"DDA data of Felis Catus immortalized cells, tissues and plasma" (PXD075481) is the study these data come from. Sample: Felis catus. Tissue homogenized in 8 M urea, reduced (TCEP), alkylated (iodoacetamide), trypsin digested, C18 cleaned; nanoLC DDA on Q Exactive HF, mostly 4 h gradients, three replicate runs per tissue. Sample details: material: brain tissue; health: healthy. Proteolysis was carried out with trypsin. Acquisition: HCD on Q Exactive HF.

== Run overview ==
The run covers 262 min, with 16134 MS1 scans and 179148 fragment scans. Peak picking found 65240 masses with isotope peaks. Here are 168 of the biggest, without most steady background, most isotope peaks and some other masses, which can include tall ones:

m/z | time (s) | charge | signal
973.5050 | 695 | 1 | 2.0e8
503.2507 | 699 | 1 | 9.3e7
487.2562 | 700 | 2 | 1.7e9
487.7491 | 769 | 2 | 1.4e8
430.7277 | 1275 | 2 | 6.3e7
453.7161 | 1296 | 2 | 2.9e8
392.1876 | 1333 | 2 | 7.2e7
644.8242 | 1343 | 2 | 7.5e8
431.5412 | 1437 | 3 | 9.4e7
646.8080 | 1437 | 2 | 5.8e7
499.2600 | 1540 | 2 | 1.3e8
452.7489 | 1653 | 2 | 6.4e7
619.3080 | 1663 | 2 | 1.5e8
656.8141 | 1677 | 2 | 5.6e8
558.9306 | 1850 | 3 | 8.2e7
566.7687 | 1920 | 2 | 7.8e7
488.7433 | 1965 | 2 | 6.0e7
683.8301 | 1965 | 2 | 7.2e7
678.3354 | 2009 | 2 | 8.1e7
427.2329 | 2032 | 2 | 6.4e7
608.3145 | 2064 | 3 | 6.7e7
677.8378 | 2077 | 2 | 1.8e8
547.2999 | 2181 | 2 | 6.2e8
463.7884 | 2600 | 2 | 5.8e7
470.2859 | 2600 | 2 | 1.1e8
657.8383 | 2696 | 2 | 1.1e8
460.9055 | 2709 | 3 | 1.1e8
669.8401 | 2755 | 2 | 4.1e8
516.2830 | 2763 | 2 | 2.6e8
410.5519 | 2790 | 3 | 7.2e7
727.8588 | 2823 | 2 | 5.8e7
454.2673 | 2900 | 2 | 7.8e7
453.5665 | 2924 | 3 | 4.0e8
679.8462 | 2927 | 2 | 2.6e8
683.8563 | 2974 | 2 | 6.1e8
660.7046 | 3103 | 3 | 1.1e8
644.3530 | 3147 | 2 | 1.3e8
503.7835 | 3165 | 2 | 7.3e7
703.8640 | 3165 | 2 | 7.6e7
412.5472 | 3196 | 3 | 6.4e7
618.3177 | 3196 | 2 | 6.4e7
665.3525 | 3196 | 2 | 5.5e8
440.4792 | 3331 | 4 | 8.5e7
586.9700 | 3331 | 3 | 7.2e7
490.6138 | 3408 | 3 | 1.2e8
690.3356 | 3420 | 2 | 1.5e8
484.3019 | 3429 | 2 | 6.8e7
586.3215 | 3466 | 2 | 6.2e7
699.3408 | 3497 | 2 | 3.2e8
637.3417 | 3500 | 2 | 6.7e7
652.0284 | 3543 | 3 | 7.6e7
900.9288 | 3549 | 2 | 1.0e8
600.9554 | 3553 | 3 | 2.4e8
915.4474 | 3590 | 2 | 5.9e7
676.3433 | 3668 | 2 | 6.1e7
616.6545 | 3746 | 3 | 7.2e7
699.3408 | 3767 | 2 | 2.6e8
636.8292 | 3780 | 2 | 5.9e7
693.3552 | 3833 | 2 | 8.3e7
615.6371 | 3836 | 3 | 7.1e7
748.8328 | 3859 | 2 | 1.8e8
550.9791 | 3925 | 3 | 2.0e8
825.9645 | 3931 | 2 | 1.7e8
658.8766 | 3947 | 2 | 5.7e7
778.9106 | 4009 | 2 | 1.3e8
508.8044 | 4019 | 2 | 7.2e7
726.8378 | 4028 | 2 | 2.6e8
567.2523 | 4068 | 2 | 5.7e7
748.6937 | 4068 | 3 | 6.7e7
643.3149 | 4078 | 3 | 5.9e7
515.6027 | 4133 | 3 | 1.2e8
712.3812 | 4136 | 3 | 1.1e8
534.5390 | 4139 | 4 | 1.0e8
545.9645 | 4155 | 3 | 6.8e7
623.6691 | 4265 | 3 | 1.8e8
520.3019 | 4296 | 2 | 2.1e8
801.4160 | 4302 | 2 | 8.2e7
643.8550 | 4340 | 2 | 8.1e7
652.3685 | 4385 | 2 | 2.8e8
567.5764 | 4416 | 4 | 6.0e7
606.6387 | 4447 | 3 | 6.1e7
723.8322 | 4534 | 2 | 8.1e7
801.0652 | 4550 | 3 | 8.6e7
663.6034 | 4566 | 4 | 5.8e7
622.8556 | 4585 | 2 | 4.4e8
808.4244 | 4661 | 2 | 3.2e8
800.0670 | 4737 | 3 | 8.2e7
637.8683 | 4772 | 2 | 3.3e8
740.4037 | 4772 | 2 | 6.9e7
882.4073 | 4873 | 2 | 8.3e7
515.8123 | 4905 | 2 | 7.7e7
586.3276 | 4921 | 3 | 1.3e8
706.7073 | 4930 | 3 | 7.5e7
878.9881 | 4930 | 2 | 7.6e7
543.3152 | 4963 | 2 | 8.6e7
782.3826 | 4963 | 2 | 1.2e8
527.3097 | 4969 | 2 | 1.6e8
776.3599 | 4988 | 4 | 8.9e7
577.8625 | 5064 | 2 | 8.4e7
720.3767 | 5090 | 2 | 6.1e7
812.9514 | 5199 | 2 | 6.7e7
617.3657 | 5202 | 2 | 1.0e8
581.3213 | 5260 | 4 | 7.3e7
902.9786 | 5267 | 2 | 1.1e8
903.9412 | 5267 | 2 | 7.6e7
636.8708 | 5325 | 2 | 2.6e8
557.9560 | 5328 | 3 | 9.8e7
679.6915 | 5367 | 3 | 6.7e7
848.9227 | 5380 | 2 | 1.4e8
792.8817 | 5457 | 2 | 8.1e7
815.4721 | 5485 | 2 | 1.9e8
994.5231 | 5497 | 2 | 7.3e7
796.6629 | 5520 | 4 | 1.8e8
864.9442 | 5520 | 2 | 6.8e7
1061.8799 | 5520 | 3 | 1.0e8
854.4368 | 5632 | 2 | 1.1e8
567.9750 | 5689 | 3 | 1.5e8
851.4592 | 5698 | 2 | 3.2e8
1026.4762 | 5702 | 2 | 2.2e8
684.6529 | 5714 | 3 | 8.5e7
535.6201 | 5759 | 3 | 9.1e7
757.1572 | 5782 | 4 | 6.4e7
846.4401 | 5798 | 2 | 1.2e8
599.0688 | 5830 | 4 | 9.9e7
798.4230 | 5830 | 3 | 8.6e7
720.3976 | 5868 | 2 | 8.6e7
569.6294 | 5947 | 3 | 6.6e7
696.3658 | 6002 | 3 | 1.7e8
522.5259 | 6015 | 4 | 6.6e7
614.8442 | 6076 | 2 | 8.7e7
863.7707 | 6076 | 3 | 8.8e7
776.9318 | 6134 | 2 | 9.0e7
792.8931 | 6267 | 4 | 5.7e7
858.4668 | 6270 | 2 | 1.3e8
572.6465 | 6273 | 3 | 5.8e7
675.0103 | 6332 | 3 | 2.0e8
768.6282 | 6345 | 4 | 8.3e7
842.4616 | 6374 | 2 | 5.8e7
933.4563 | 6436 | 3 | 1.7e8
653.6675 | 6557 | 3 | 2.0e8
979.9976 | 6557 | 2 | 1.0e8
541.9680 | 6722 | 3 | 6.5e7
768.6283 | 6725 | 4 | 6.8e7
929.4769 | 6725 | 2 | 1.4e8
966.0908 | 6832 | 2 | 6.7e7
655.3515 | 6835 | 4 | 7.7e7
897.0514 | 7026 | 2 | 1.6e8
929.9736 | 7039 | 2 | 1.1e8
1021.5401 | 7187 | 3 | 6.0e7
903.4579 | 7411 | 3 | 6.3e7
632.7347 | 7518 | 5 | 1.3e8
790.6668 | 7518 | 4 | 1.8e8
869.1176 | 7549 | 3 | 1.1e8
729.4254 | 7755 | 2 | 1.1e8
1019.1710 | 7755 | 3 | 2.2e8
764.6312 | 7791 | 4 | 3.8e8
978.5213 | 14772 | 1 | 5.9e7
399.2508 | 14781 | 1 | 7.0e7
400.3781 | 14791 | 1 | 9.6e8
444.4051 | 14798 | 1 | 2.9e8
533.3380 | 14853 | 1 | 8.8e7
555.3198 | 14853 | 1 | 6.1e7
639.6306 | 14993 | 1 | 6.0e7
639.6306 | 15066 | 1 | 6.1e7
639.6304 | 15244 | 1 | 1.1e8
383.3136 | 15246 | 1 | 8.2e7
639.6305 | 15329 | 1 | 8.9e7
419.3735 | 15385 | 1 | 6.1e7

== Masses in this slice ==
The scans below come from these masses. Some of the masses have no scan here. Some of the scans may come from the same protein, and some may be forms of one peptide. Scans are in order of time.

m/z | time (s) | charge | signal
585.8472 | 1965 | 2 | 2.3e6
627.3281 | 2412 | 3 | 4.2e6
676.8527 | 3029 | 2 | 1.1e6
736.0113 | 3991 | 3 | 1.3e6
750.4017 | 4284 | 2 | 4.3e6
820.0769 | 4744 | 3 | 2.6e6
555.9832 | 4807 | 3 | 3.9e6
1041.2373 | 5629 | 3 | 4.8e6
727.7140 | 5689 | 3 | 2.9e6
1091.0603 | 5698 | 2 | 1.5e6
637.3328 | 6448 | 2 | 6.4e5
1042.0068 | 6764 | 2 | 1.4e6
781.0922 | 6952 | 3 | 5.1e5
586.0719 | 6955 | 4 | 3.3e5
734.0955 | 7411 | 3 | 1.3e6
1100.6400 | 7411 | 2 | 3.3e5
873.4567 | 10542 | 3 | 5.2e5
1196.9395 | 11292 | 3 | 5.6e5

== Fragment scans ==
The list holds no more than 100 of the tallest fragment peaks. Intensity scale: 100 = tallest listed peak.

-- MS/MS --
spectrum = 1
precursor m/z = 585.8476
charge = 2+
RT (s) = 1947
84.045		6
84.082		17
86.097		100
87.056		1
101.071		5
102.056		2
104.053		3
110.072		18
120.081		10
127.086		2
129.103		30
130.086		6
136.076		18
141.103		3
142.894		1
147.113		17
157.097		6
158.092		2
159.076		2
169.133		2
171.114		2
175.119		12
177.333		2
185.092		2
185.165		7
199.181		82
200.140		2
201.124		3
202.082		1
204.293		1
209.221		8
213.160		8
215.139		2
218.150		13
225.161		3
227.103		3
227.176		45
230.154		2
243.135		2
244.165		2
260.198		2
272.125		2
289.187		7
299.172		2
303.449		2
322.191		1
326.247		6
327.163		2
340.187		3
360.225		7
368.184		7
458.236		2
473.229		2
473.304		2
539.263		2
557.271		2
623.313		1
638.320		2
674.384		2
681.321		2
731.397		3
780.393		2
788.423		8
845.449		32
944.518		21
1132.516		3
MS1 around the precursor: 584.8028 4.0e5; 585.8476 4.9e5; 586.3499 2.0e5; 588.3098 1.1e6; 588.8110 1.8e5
Identified fragments: 84.082 is immonium K-NH3, 86.097 is immonium L/I, 129.103 is y1-H2O, 130.086 is y1-NH3, 147.113 is y1, 157.097 is int(VG), 171.114 is int(GL), 185.165 is int(IV-CO), 199.181 is a2, 200.140 is y2-H2O, 201.124 is y2-NH3, 202.082 is int(GGS), 213.160 is int(IV), 218.150 is y2, 227.176 is b2, 289.187 is y3, 299.172 is int(GGLA), 326.247 is b3, 360.225 is y4, 473.304 is y5, 674.384 is y8, 788.423 is y10, 845.449 is y11, 944.518 is y12
Best hit: IIVGGGSGGLAAAK - very high, 99%

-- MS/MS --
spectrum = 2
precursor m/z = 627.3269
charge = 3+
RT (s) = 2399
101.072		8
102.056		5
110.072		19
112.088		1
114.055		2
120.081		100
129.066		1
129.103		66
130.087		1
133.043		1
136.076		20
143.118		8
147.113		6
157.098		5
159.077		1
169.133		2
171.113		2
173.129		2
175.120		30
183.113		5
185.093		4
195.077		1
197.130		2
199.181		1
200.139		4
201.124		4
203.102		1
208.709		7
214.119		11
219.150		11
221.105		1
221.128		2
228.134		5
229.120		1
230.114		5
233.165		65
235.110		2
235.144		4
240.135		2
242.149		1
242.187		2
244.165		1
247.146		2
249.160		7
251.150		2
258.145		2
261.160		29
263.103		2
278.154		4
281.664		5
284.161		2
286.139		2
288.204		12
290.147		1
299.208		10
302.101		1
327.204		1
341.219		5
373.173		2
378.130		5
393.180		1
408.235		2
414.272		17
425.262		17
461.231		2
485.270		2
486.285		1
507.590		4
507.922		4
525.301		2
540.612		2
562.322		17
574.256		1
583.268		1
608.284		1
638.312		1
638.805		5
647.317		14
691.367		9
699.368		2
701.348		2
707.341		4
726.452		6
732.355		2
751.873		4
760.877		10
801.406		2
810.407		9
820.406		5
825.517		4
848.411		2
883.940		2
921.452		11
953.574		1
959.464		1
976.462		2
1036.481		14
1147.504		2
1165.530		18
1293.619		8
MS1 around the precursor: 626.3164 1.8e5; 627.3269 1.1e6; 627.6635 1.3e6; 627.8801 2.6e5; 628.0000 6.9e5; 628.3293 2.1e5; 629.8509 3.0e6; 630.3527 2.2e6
Identified fragments: 102.056 is immonium E, 110.072 is immonium H, 112.088 is immonium R-NH3, 120.081 is immonium F, 129.103 is int(VG-CO), 143.118 is int(GI-CO), 157.098 is int(VG), 171.113 is int(GI), 175.120 is y1, 214.119 is int(VGG), 219.150 is int(FV-CO), 228.134 is int(GGI), 233.165 is a2, 240.135 is int(KE-H2O), 242.187 is int(IK), 247.146 is int(FV), 251.150 is int(HL), 258.145 is int(KE), 261.160 is b2, 281.664 is y4^2, 288.204 is y2, 299.208 is int(GIK), 327.204 is int(VGGI), 373.173 is int(KED), 408.235 is y3-NH3, 425.262 is y3, 461.231 is y7^2, 507.590 is y13^3, 507.922 is y13^3 isotope, 540.612 is y14^3, 562.322 is y4, 574.256 is y9-H2O^2, 583.268 is y9^2, 638.312 is y10-H2O^2, 638.805 is y10-NH3^2, 647.317 is y10^2, 691.367 is y5, 732.355 is y12^2, 751.873 is y13-H2O^2, 760.877 is y13^2, 801.406 is y14-H2O^2, 810.407 is y14^2, 820.406 is y6, 883.940 is y15^2, 921.452 is y7, 1036.481 is y8, 1147.504 is y9-H2O, 1165.530 is y9, 1293.619 is y10
Best hit: IFVGGIKEDTEEHHLR - moderate, 65%; alternatively LFVGGIKEDTEEHHLR - very low, 30%

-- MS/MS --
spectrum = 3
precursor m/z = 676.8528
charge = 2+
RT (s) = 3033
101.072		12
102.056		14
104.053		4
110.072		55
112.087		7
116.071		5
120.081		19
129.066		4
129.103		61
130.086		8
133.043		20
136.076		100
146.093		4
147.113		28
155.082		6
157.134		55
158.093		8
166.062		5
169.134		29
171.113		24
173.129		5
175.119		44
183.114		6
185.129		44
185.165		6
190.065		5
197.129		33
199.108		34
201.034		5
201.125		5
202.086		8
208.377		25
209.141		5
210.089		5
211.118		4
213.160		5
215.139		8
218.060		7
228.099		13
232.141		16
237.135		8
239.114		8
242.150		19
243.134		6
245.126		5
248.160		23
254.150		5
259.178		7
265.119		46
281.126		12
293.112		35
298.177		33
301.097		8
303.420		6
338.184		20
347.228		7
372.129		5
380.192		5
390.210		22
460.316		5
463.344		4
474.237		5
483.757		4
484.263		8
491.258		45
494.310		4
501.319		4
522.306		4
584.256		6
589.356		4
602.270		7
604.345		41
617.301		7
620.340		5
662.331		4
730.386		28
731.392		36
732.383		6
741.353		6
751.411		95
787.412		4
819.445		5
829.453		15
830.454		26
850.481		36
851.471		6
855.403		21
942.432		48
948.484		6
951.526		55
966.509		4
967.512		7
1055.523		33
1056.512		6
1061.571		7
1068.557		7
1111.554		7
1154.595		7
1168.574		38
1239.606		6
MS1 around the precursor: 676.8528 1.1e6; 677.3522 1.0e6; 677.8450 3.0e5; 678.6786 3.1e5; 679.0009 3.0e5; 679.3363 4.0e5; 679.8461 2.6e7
Identified fragments: 112.087 is immonium R-NH3, 120.081 is immonium F, 133.043 is immonium C(cam), 157.134 is a2, 158.093 is y1-NH3, 175.119 is y1, 185.129 is b2, 242.150 is b3, 245.126 is y2-NH3, 390.210 is y4, 474.237 is y5-NH3, 491.258 is y5, 604.345 is y6, 751.411 is y7, 850.481 is y8, 951.526 is y9, 1111.554 is y10, 1168.574 is y11, 1239.606 is y12
Best hit: LAGC[Carbamidomethyl]TVFITGASR - very high, 99%
Likely co-fragmented peptide: YELEETEIVTK, charge 2, m/z 677.35; its peaks: 147.113 is y1, 248.160 is y2, 293.112 is b2, 347.228 is y3, 460.316 is y4, 589.356 is y5, 819.445 is y7, 948.484 is y8, 1061.571 is y9

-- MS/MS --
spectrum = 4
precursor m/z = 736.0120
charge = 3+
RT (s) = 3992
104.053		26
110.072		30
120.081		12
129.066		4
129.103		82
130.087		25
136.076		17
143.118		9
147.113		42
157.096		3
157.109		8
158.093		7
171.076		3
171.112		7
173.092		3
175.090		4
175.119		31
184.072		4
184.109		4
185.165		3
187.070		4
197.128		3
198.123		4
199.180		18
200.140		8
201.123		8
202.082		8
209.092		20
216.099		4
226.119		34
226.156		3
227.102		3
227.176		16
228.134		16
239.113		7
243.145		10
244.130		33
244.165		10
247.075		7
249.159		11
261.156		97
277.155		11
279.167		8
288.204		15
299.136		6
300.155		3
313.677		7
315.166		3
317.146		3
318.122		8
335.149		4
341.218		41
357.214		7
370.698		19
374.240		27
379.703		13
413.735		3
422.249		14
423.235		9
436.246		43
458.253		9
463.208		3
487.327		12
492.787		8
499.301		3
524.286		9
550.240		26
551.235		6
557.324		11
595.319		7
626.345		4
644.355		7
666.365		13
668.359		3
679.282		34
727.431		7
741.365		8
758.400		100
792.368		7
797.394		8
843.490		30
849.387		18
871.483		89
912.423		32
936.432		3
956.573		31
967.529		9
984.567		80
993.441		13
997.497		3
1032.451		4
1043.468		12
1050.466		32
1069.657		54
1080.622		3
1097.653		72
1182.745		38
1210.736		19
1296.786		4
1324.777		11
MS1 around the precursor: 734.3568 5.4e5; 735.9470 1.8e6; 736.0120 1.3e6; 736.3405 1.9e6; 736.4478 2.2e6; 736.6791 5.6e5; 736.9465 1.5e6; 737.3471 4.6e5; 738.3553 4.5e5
Identified fragments: 104.053 is immonium M, 110.072 is immonium H, 157.109 is y1-H2O, 158.093 is y1-NH3, 173.092 is b2, 175.119 is y1, 318.122 is y2-NH3, 335.149 is y2, 423.235 is b4, 463.208 is y3, 524.286 is b5, 550.240 is y4, 595.319 is b6, 666.365 is b7, 679.282 is y5, 792.368 is y6, 797.394 is b8, 849.387 is y7, 912.423 is b9, 936.432 is y8, 993.441 is y9, 1032.451 is y10-H2O, 1043.468 is b10, 1050.466 is y10
Best hit: TAIHTAAMDMLGGSGIESQC[Carbamidomethyl]R - very high, 99%
Likely co-fragmented peptide: RAVMVSNILLINK, charge 2, m/z 735.95; its peaks: 147.113 is y1, 261.156 is y2, 374.240 is y3, 458.253 is b4, 487.327 is y4, 557.324 is b5, 644.355 is b6, 758.400 is b7, 871.483 is b8, 984.567 is b9, 1097.653 is b10, 1210.736 is b11, 1324.777 is b12

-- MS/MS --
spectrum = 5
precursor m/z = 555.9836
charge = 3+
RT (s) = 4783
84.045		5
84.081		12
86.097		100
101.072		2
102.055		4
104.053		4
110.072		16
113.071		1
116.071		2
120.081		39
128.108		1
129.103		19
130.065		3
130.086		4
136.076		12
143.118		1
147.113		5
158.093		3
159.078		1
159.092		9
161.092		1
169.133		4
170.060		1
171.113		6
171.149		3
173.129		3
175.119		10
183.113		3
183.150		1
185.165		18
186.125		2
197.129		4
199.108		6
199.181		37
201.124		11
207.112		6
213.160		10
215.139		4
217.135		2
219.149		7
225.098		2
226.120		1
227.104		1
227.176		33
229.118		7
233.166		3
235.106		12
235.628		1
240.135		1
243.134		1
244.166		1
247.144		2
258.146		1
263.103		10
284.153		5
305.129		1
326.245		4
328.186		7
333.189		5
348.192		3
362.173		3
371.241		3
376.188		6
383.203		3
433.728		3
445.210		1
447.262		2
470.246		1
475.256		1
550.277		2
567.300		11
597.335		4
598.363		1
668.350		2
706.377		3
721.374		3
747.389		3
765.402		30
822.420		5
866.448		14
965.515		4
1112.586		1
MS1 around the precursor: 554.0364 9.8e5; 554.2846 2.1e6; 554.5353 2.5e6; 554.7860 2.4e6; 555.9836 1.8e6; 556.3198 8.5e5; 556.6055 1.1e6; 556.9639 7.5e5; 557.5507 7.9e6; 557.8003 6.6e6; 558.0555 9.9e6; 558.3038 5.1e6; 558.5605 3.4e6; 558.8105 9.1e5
Identified fragments: 86.097 is immonium L/I, 110.072 is immonium H, 120.081 is immonium F, 158.093 is y1-NH3, 159.078 is int(GT), 171.113 is int(TP-CO), 173.129 is int(VT-CO), 175.119 is y1, 183.113 is int(VT-H2O), 185.165 is int(LV-CO), 199.108 is int(TP), 199.181 is a2, 201.124 is int(VT), 213.160 is int(LV), 219.149 is int(FV-CO), 227.176 is b2, 229.118 is int(LD), 235.106 is int(DF-CO), 235.628 is y4^2, 247.144 is int(FV), 263.103 is int(DF), 284.153 is y5^2, 326.245 is b3, 328.186 is int(VLD), 333.189 is y3, 348.192 is int(FVT), 362.173 is int(DFV), 376.188 is int(LDF), 383.203 is y7^2, 433.728 is y8^2, 470.246 is y4, 475.256 is int(VLDF), 550.277 is y5-NH3, 567.300 is y5, 668.350 is y6, 747.389 is y7-H2O, 765.402 is y7, 866.448 is y8, 965.515 is y9, 1112.586 is y10
Best hit: ILVLDFVTPTPHGTR - very high, 99%

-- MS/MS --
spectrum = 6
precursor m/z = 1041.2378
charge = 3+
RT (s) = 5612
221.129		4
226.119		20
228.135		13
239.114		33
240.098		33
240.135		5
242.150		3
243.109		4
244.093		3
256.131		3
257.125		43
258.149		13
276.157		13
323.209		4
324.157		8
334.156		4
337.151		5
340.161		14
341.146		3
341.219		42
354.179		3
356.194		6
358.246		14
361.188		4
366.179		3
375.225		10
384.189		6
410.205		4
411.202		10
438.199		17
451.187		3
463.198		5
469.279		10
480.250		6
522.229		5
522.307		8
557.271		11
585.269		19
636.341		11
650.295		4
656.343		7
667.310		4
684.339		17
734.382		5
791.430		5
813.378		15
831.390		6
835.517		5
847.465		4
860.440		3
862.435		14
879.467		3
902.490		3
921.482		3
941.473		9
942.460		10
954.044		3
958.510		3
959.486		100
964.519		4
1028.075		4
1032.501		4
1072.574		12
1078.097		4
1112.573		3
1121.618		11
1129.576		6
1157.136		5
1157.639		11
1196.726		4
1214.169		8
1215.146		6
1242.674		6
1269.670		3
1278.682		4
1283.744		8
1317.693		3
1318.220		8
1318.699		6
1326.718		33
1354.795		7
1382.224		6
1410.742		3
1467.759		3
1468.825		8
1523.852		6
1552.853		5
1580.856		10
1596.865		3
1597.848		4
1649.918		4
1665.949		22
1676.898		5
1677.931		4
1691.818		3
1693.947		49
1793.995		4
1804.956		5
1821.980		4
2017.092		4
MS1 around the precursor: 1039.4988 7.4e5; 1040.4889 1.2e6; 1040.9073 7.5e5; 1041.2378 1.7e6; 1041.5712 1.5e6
Identified fragments: 242.150 is int(ALG), 258.149 is y2-H2O, 276.157 is y2, 323.209 is b3-H2O, 324.157 is int(PPE), 340.161 is int(PQN), 341.146 is int(PEN), 341.219 is b3, 354.179 is int(QQP), 356.194 is int(VQQ), 361.188 is int(NFV), 375.225 is y3, 411.202 is int(PQNA), 438.199 is int(PPEN), 469.279 is b4, 480.250 is y8^2, 585.269 is int(PPENF), 636.341 is y5, 684.339 is int(PPENFV), 862.435 is y7, 879.467 is b8, 941.473 is y8-H2O, 942.460 is y8-NH3, 954.044 is y17^2, 959.486 is y8, 1072.574 is y9, 1078.097 is y19^2, 1121.618 is y20^2, 1157.136 is y21^2, 1157.639 is y21^2 isotope, 1214.169 is y22^2, 1242.674 is y11, 1269.670 is y23-NH3^2, 1317.693 is y24-H2O^2, 1326.718 is y24^2, 1382.224 is y25-NH3^2, 1523.852 is y14, 1597.848 is b14, 1676.898 is b15-H2O, 1793.995 is y16
Best hit: LVQQPQNASTFINRPALGILPPENFVEK picked at isotope +1 - very high, 99%

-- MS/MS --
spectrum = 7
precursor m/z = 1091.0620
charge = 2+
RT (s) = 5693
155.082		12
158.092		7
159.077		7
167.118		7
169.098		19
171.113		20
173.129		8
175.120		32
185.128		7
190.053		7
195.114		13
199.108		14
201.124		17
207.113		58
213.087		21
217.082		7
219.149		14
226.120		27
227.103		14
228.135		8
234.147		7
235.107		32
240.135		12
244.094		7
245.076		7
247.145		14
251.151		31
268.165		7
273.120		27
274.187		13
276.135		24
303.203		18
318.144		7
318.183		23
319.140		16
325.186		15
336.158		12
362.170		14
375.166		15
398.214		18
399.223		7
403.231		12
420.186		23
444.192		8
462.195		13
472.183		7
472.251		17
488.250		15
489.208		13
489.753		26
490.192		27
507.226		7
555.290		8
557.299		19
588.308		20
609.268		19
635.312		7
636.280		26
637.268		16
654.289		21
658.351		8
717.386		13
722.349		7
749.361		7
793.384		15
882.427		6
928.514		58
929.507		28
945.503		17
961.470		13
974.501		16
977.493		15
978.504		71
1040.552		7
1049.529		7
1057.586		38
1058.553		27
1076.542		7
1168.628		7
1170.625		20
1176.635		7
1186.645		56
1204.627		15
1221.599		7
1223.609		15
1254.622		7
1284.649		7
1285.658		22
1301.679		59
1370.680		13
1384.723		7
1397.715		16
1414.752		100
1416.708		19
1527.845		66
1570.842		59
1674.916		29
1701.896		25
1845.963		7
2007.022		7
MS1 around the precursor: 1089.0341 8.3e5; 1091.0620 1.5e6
Identified fragments: 207.113 is a2, 235.107 is b2, 273.120 is int(TGN), 303.203 is y3, 318.144 is b3-H2O, 319.140 is int(GNF), 336.158 is b3, 375.166 is b4-H2O, 420.186 is int(FTGN), 489.208 is b5-H2O, 490.192 is b5-NH3, 507.226 is b5, 636.280 is b6-H2O, 637.268 is b6-NH3, 654.289 is b6, 717.386 is y6, 749.361 is b7-H2O, 1057.586 is y9, 1168.628 is y10-H2O, 1186.645 is y10, 1284.649 is y11-NH3, 1301.679 is y11, 1397.715 is y12-NH3, 1414.752 is y12, 1527.845 is y13, 1674.916 is y14, 1845.963 is y16
Best hit: SFTGNFIIDENILREEGVK - very high, 99%

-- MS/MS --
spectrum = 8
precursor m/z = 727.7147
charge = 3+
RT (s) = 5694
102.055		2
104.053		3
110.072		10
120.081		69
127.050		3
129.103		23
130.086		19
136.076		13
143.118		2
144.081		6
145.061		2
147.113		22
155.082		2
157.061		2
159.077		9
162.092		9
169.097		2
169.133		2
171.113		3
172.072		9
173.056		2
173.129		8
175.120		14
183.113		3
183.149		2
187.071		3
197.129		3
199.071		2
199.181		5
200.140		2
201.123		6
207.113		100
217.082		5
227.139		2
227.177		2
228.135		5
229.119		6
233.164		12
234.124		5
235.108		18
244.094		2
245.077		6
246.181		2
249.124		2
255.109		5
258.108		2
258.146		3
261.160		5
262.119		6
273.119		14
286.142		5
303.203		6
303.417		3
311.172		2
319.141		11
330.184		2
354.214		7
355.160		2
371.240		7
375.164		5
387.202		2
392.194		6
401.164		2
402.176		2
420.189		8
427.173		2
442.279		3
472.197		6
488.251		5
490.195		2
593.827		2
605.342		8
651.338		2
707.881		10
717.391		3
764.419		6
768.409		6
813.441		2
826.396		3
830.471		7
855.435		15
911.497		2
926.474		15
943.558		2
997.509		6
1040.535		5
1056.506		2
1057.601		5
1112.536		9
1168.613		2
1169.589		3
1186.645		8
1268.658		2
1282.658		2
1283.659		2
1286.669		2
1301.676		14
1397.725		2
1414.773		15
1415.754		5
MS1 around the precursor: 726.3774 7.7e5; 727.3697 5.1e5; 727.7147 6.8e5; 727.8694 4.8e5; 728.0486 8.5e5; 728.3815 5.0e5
The same neutral mass as scan 7, in a different charge state and at about the same time. Shared peaks include that scan's b2, y3, y6, y9, y10 and y11.
Identified fragments: 102.055 is immonium E, 120.081 is immonium F, 129.103 is y1-H2O, 130.086 is y1-NH3, 147.113 is y1, 159.077 is int(TG), 172.072 is int(GN), 187.071 is int(EG), 199.181 is int(II-CO), 200.140 is int(NI-CO), 201.123 is int(ID-CO), 207.113 is a2, 217.082 is int(DE-CO), 227.177 is int(II), 228.135 is int(NI), 229.119 is int(ID), 233.164 is int(FI-CO), 234.124 is int(NF-CO), 235.108 is b2, 244.094 is int(EN), 245.077 is int(DE), 246.181 is y2, 249.124 is int(FT), 255.109 is int(TGN-H2O), 261.160 is int(FI), 262.119 is int(NF), 273.119 is int(TGN), 286.142 is int(EGV), 303.203 is y3, 319.141 is int(GNF), 375.164 is b4-H2O, 420.189 is int(FTGN), 490.195 is b5-NH3, 593.827 is y10^2, 651.338 is y11^2, 707.881 is y12^2, 717.391 is y6, 764.419 is y13^2, 813.441 is y7-NH3, 830.471 is y7, 943.558 is y8, 1057.601 is y9, 1186.645 is y10, 1283.659 is y11-H2O, 1301.676 is y11, 1397.725 is y12-NH3
Best hit: SFTGNFIIDENILREEGVK - very high, 99%

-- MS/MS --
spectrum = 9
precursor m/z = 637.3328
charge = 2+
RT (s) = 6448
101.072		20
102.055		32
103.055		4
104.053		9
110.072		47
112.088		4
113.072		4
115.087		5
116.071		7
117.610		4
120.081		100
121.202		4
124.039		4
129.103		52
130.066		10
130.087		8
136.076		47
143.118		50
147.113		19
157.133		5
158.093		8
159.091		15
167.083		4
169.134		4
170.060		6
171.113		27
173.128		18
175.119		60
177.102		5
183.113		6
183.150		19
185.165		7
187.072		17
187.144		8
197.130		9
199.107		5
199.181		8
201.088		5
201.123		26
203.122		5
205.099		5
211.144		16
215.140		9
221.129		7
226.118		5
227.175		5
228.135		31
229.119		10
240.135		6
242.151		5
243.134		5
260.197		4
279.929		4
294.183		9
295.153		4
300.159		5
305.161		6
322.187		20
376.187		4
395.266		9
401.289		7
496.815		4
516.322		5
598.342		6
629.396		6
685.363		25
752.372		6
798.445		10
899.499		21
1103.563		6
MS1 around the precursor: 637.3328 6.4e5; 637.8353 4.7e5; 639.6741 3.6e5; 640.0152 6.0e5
Identified fragments: 104.053 is immonium M, 112.088 is immonium R-NH3, 120.081 is immonium F, 136.076 is immonium Y, 143.118 is a2, 158.093 is y1-NH3, 171.113 is b2, 173.128 is int(LS-CO), 175.119 is y1, 183.113 is int(LS-H2O), 187.144 is int(TL-CO), 197.130 is int(TL-H2O), 201.123 is int(LS), 215.140 is int(TL), 228.135 is b3, 305.161 is y2-NH3, 322.187 is y2, 598.342 is y4, 685.363 is y5, 798.445 is y6, 899.499 is y7, 1103.563 is y9
Best hit: GLGM[Oxidation]TLSYLFR - very high, 99%

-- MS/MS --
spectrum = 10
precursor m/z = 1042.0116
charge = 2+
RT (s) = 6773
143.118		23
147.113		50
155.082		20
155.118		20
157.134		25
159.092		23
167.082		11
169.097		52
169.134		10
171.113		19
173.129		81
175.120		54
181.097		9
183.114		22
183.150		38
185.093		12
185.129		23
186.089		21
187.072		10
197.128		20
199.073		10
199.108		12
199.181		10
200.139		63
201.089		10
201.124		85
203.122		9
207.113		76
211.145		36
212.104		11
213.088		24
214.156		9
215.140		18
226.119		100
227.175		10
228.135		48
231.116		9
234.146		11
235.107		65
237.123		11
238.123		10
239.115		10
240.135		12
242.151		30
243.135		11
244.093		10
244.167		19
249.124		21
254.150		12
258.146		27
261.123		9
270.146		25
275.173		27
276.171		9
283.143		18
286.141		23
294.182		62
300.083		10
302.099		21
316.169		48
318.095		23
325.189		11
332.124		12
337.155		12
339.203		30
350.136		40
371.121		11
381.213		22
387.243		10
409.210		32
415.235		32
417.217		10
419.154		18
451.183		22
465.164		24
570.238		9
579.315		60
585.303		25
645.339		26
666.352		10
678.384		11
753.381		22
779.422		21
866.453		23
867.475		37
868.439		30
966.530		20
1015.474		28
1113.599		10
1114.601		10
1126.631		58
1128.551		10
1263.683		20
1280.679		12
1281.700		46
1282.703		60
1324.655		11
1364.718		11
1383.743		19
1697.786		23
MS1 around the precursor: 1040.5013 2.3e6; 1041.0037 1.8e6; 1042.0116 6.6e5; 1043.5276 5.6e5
Identified fragments: 147.113 is y1, 173.129 is a2, 183.114 is b2-H2O, 201.124 is b2, 234.146 is y2, 240.135 is b3-H2O, 258.146 is b3, 381.213 is y3, 579.315 is b6-NH3, 666.352 is y6, 753.381 is y7, 1015.474 is y9, 1128.551 is y10, 1697.786 is y15
Best hit: SLGQPLEDDIFDSGDIFSK - very high, 99%
Likely co-fragmented peptide: YADDSFTPAFVSTVGIDFK, charge 2, m/z 1040.50; its peaks: 235.107 is b2, 294.182 is y2, 350.136 is b3, 409.210 is y3, 465.164 is b4, 678.384 is y6

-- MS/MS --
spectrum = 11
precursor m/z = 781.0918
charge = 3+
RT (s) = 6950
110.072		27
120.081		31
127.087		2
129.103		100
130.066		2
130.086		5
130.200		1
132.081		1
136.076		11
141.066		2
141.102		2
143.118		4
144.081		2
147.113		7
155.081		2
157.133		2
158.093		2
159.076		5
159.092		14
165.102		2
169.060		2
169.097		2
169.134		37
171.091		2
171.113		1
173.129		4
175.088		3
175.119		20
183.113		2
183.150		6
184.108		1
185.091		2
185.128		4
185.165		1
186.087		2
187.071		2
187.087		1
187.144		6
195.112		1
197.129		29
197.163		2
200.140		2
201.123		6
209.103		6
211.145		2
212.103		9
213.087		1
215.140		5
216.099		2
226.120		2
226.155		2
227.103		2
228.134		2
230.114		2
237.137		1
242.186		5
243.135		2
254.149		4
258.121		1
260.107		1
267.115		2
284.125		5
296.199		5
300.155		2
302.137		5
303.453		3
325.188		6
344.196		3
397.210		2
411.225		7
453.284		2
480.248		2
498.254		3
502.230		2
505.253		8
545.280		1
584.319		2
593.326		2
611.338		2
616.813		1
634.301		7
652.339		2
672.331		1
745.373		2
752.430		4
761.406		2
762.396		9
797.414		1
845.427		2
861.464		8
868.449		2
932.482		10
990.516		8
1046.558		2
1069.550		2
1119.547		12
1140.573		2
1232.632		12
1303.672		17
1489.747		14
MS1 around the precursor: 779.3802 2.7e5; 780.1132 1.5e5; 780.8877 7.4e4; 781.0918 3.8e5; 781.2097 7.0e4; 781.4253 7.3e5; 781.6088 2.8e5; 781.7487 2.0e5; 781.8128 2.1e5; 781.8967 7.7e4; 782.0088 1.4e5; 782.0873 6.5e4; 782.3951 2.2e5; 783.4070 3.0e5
Identified fragments: 158.093 is y1-NH3, 159.092 is immonium W, 175.119 is y1, 209.103 is y3-NH3^2, 211.145 is b4-NH3^2, 242.186 is b2, 284.125 is int(VDS-H2O), 296.199 is int(PVV), 302.137 is int(VDS), 411.225 is int(PVVD), 498.254 is int(PVVDS), 502.230 is int(DSLW), 505.253 is y4, 611.338 is int(PVVDSL), 616.813 is y10^2, 634.301 is y5, 652.339 is y11^2, 745.373 is y12^2, 762.396 is y6, 845.427 is y14^2, 861.464 is y7, 990.516 is y8, 1119.547 is y9, 1232.632 is y10, 1303.672 is y11, 1489.747 is y12
Best hit: IKPVVDSLWALEEVKEAMQR - very high, 99%

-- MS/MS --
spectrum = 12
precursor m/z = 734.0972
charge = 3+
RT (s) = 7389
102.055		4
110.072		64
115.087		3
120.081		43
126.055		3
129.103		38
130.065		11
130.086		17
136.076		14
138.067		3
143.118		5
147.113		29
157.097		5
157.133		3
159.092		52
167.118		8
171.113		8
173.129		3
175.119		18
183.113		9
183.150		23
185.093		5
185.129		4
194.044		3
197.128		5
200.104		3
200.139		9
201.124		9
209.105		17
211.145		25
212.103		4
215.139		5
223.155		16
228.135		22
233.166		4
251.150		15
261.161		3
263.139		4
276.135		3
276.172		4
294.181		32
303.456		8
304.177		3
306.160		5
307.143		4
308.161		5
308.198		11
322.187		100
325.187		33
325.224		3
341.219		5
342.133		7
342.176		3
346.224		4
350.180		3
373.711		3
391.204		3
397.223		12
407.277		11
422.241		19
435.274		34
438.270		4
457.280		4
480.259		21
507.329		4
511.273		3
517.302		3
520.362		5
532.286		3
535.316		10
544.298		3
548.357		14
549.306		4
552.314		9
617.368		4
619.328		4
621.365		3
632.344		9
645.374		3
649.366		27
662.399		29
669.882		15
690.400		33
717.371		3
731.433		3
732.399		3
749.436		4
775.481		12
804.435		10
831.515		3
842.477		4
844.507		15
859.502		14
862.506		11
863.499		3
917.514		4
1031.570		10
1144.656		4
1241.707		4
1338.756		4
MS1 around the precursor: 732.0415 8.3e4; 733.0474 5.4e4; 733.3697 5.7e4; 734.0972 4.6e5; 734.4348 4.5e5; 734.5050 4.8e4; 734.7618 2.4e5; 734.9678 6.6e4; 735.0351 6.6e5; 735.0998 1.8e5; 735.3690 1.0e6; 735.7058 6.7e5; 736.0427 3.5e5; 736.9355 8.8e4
Identified fragments: 110.072 is immonium H, 120.081 is immonium F, 129.103 is y1-H2O, 130.086 is y1-NH3, 147.113 is y1, 157.097 is int(SP-CO), 157.133 is a2, 159.092 is immonium W, 167.118 is b2-H2O, 173.129 is int(LS-CO), 183.113 is int(LS-H2O), 183.150 is int(PL-CO), 185.093 is int(SP), 185.129 is b2, 200.139 is int(LN-CO), 201.124 is int(LS), 209.105 is int(AH), 211.145 is int(PL), 212.103 is int(NP), 223.155 is int(HI-CO), 228.135 is int(LN), 251.150 is int(HI), 276.172 is y2-H2O, 294.181 is y2, 304.177 is b3-H2O, 308.198 is int(PPL), 322.187 is b3, 325.187 is int(PLN), 341.219 is int(ILN), 342.176 is int(NLN), 397.223 is int(PLW), 407.277 is a4, 422.241 is int(PPLN), 435.274 is b4, 438.270 is int(PLNL), 480.259 is y3, 520.362 is a5, 548.357 is b5, 552.314 is int(PLNLN), 621.365 is y10^2, 645.374 is b6-NH3, 649.366 is int(PPLNLN), 662.399 is b6, 669.882 is y11^2, 690.400 is y5, 775.481 is b7, 804.435 is y6, 844.507 is b8-H2O, 862.506 is b8, 917.514 is y7, 1031.570 is y8, 1144.656 is y9, 1241.707 is y10, 1338.756 is y11
Best hit: IAHILNLSPPLNLNPLWFK - very high, 99%

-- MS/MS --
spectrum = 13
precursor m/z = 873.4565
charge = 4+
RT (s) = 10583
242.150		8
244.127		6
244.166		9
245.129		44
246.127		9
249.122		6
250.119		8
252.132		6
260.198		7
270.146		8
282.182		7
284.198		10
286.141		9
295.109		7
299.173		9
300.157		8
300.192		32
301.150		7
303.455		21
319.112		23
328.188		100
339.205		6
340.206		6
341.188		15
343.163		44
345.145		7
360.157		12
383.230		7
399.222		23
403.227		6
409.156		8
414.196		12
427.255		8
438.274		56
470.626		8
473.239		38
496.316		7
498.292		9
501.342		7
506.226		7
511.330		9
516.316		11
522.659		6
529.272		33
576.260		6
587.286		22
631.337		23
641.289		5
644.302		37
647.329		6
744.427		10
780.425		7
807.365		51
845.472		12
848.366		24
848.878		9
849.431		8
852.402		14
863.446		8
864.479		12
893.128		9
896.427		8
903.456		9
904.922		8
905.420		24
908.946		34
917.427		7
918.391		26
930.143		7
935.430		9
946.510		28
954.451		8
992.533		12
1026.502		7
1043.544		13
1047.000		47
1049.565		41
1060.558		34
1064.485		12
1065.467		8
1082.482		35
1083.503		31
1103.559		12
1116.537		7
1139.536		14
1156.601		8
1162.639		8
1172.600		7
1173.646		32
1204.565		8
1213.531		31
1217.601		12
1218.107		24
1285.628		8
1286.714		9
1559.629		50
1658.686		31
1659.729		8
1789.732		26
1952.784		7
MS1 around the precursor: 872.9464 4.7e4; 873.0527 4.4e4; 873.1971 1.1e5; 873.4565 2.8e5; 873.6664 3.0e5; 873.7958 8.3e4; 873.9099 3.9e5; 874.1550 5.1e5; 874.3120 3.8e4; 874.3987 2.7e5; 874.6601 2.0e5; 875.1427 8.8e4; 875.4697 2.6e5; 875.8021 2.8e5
Identified fragments: none made
Best hit: no reliable match

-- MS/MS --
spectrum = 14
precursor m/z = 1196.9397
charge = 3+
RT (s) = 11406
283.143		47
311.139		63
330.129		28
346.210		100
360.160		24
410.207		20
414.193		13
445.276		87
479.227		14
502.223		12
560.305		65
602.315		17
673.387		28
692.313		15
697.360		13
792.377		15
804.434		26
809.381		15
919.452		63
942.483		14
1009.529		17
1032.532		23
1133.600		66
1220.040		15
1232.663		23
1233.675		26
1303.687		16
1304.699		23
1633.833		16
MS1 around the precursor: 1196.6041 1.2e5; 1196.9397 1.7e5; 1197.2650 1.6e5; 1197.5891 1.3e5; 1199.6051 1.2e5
Identified fragments: none made
Best hit: none found

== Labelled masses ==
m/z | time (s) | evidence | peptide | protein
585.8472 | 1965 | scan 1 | IIVGGGSGGLAAAK | TXNRD1
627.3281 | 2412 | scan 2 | IFVGGIKEDTEEHHLR (I or L uncertain) | HNRNPA2B1
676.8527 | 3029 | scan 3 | LAGC[Carbamidomethyl]TVFITGASR | HSDL2
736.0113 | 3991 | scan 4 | TAIHTAAMDMLGGSGIESQC[Carbamidomethyl]R | HSDL2
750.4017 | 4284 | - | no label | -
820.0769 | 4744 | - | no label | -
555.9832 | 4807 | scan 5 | ILVLDFVTPTPHGTR | TXNRD1
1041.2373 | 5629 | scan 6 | LVQQPQNASTFINRPALGILPPENFVEK picked at isotope +1 | ABAT
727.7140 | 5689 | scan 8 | SFTGNFIIDENILREEGVK | HSDL2
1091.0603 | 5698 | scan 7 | SFTGNFIIDENILREEGVK | HSDL2
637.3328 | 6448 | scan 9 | GLGM[Oxidation]TLSYLFR | NDUFS8
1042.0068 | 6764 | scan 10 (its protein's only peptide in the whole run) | SLGQPLEDDIFDSGDIFSK | FAM21/CAPZIP domain-containing protein (A0ABI7WTT3) (rests on one peptide)
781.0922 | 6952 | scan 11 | IKPVVDSLWALEEVKEAMQR | VAT1L
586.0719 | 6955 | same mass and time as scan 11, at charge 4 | IKPVVDSLWALEEVKEAMQR | VAT1L
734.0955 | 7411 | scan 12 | IAHILNLSPPLNLNPLWFK | HSDL2
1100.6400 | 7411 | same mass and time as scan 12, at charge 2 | IAHILNLSPPLNLNPLWFK | HSDL2
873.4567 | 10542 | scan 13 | no label | -
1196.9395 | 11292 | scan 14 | no label | -

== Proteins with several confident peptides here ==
- Scans 1 and 5: 2 peptides of Thioredoxin reductase 1, cytoplasmic (TXNRD1, A0ABI7XWG7). These scans cover residues 181-194 and 203-217 of its 662 residues.
- Scans 3, 4, 7, 8 and 12: 4 peptides of Hydroxysteroid dehydrogenase-like protein 2 (HSDL2, A0ABI7WWQ2). These scans cover residues 10-22, 147-165, 201-221 and 239-257 of its 420 residues.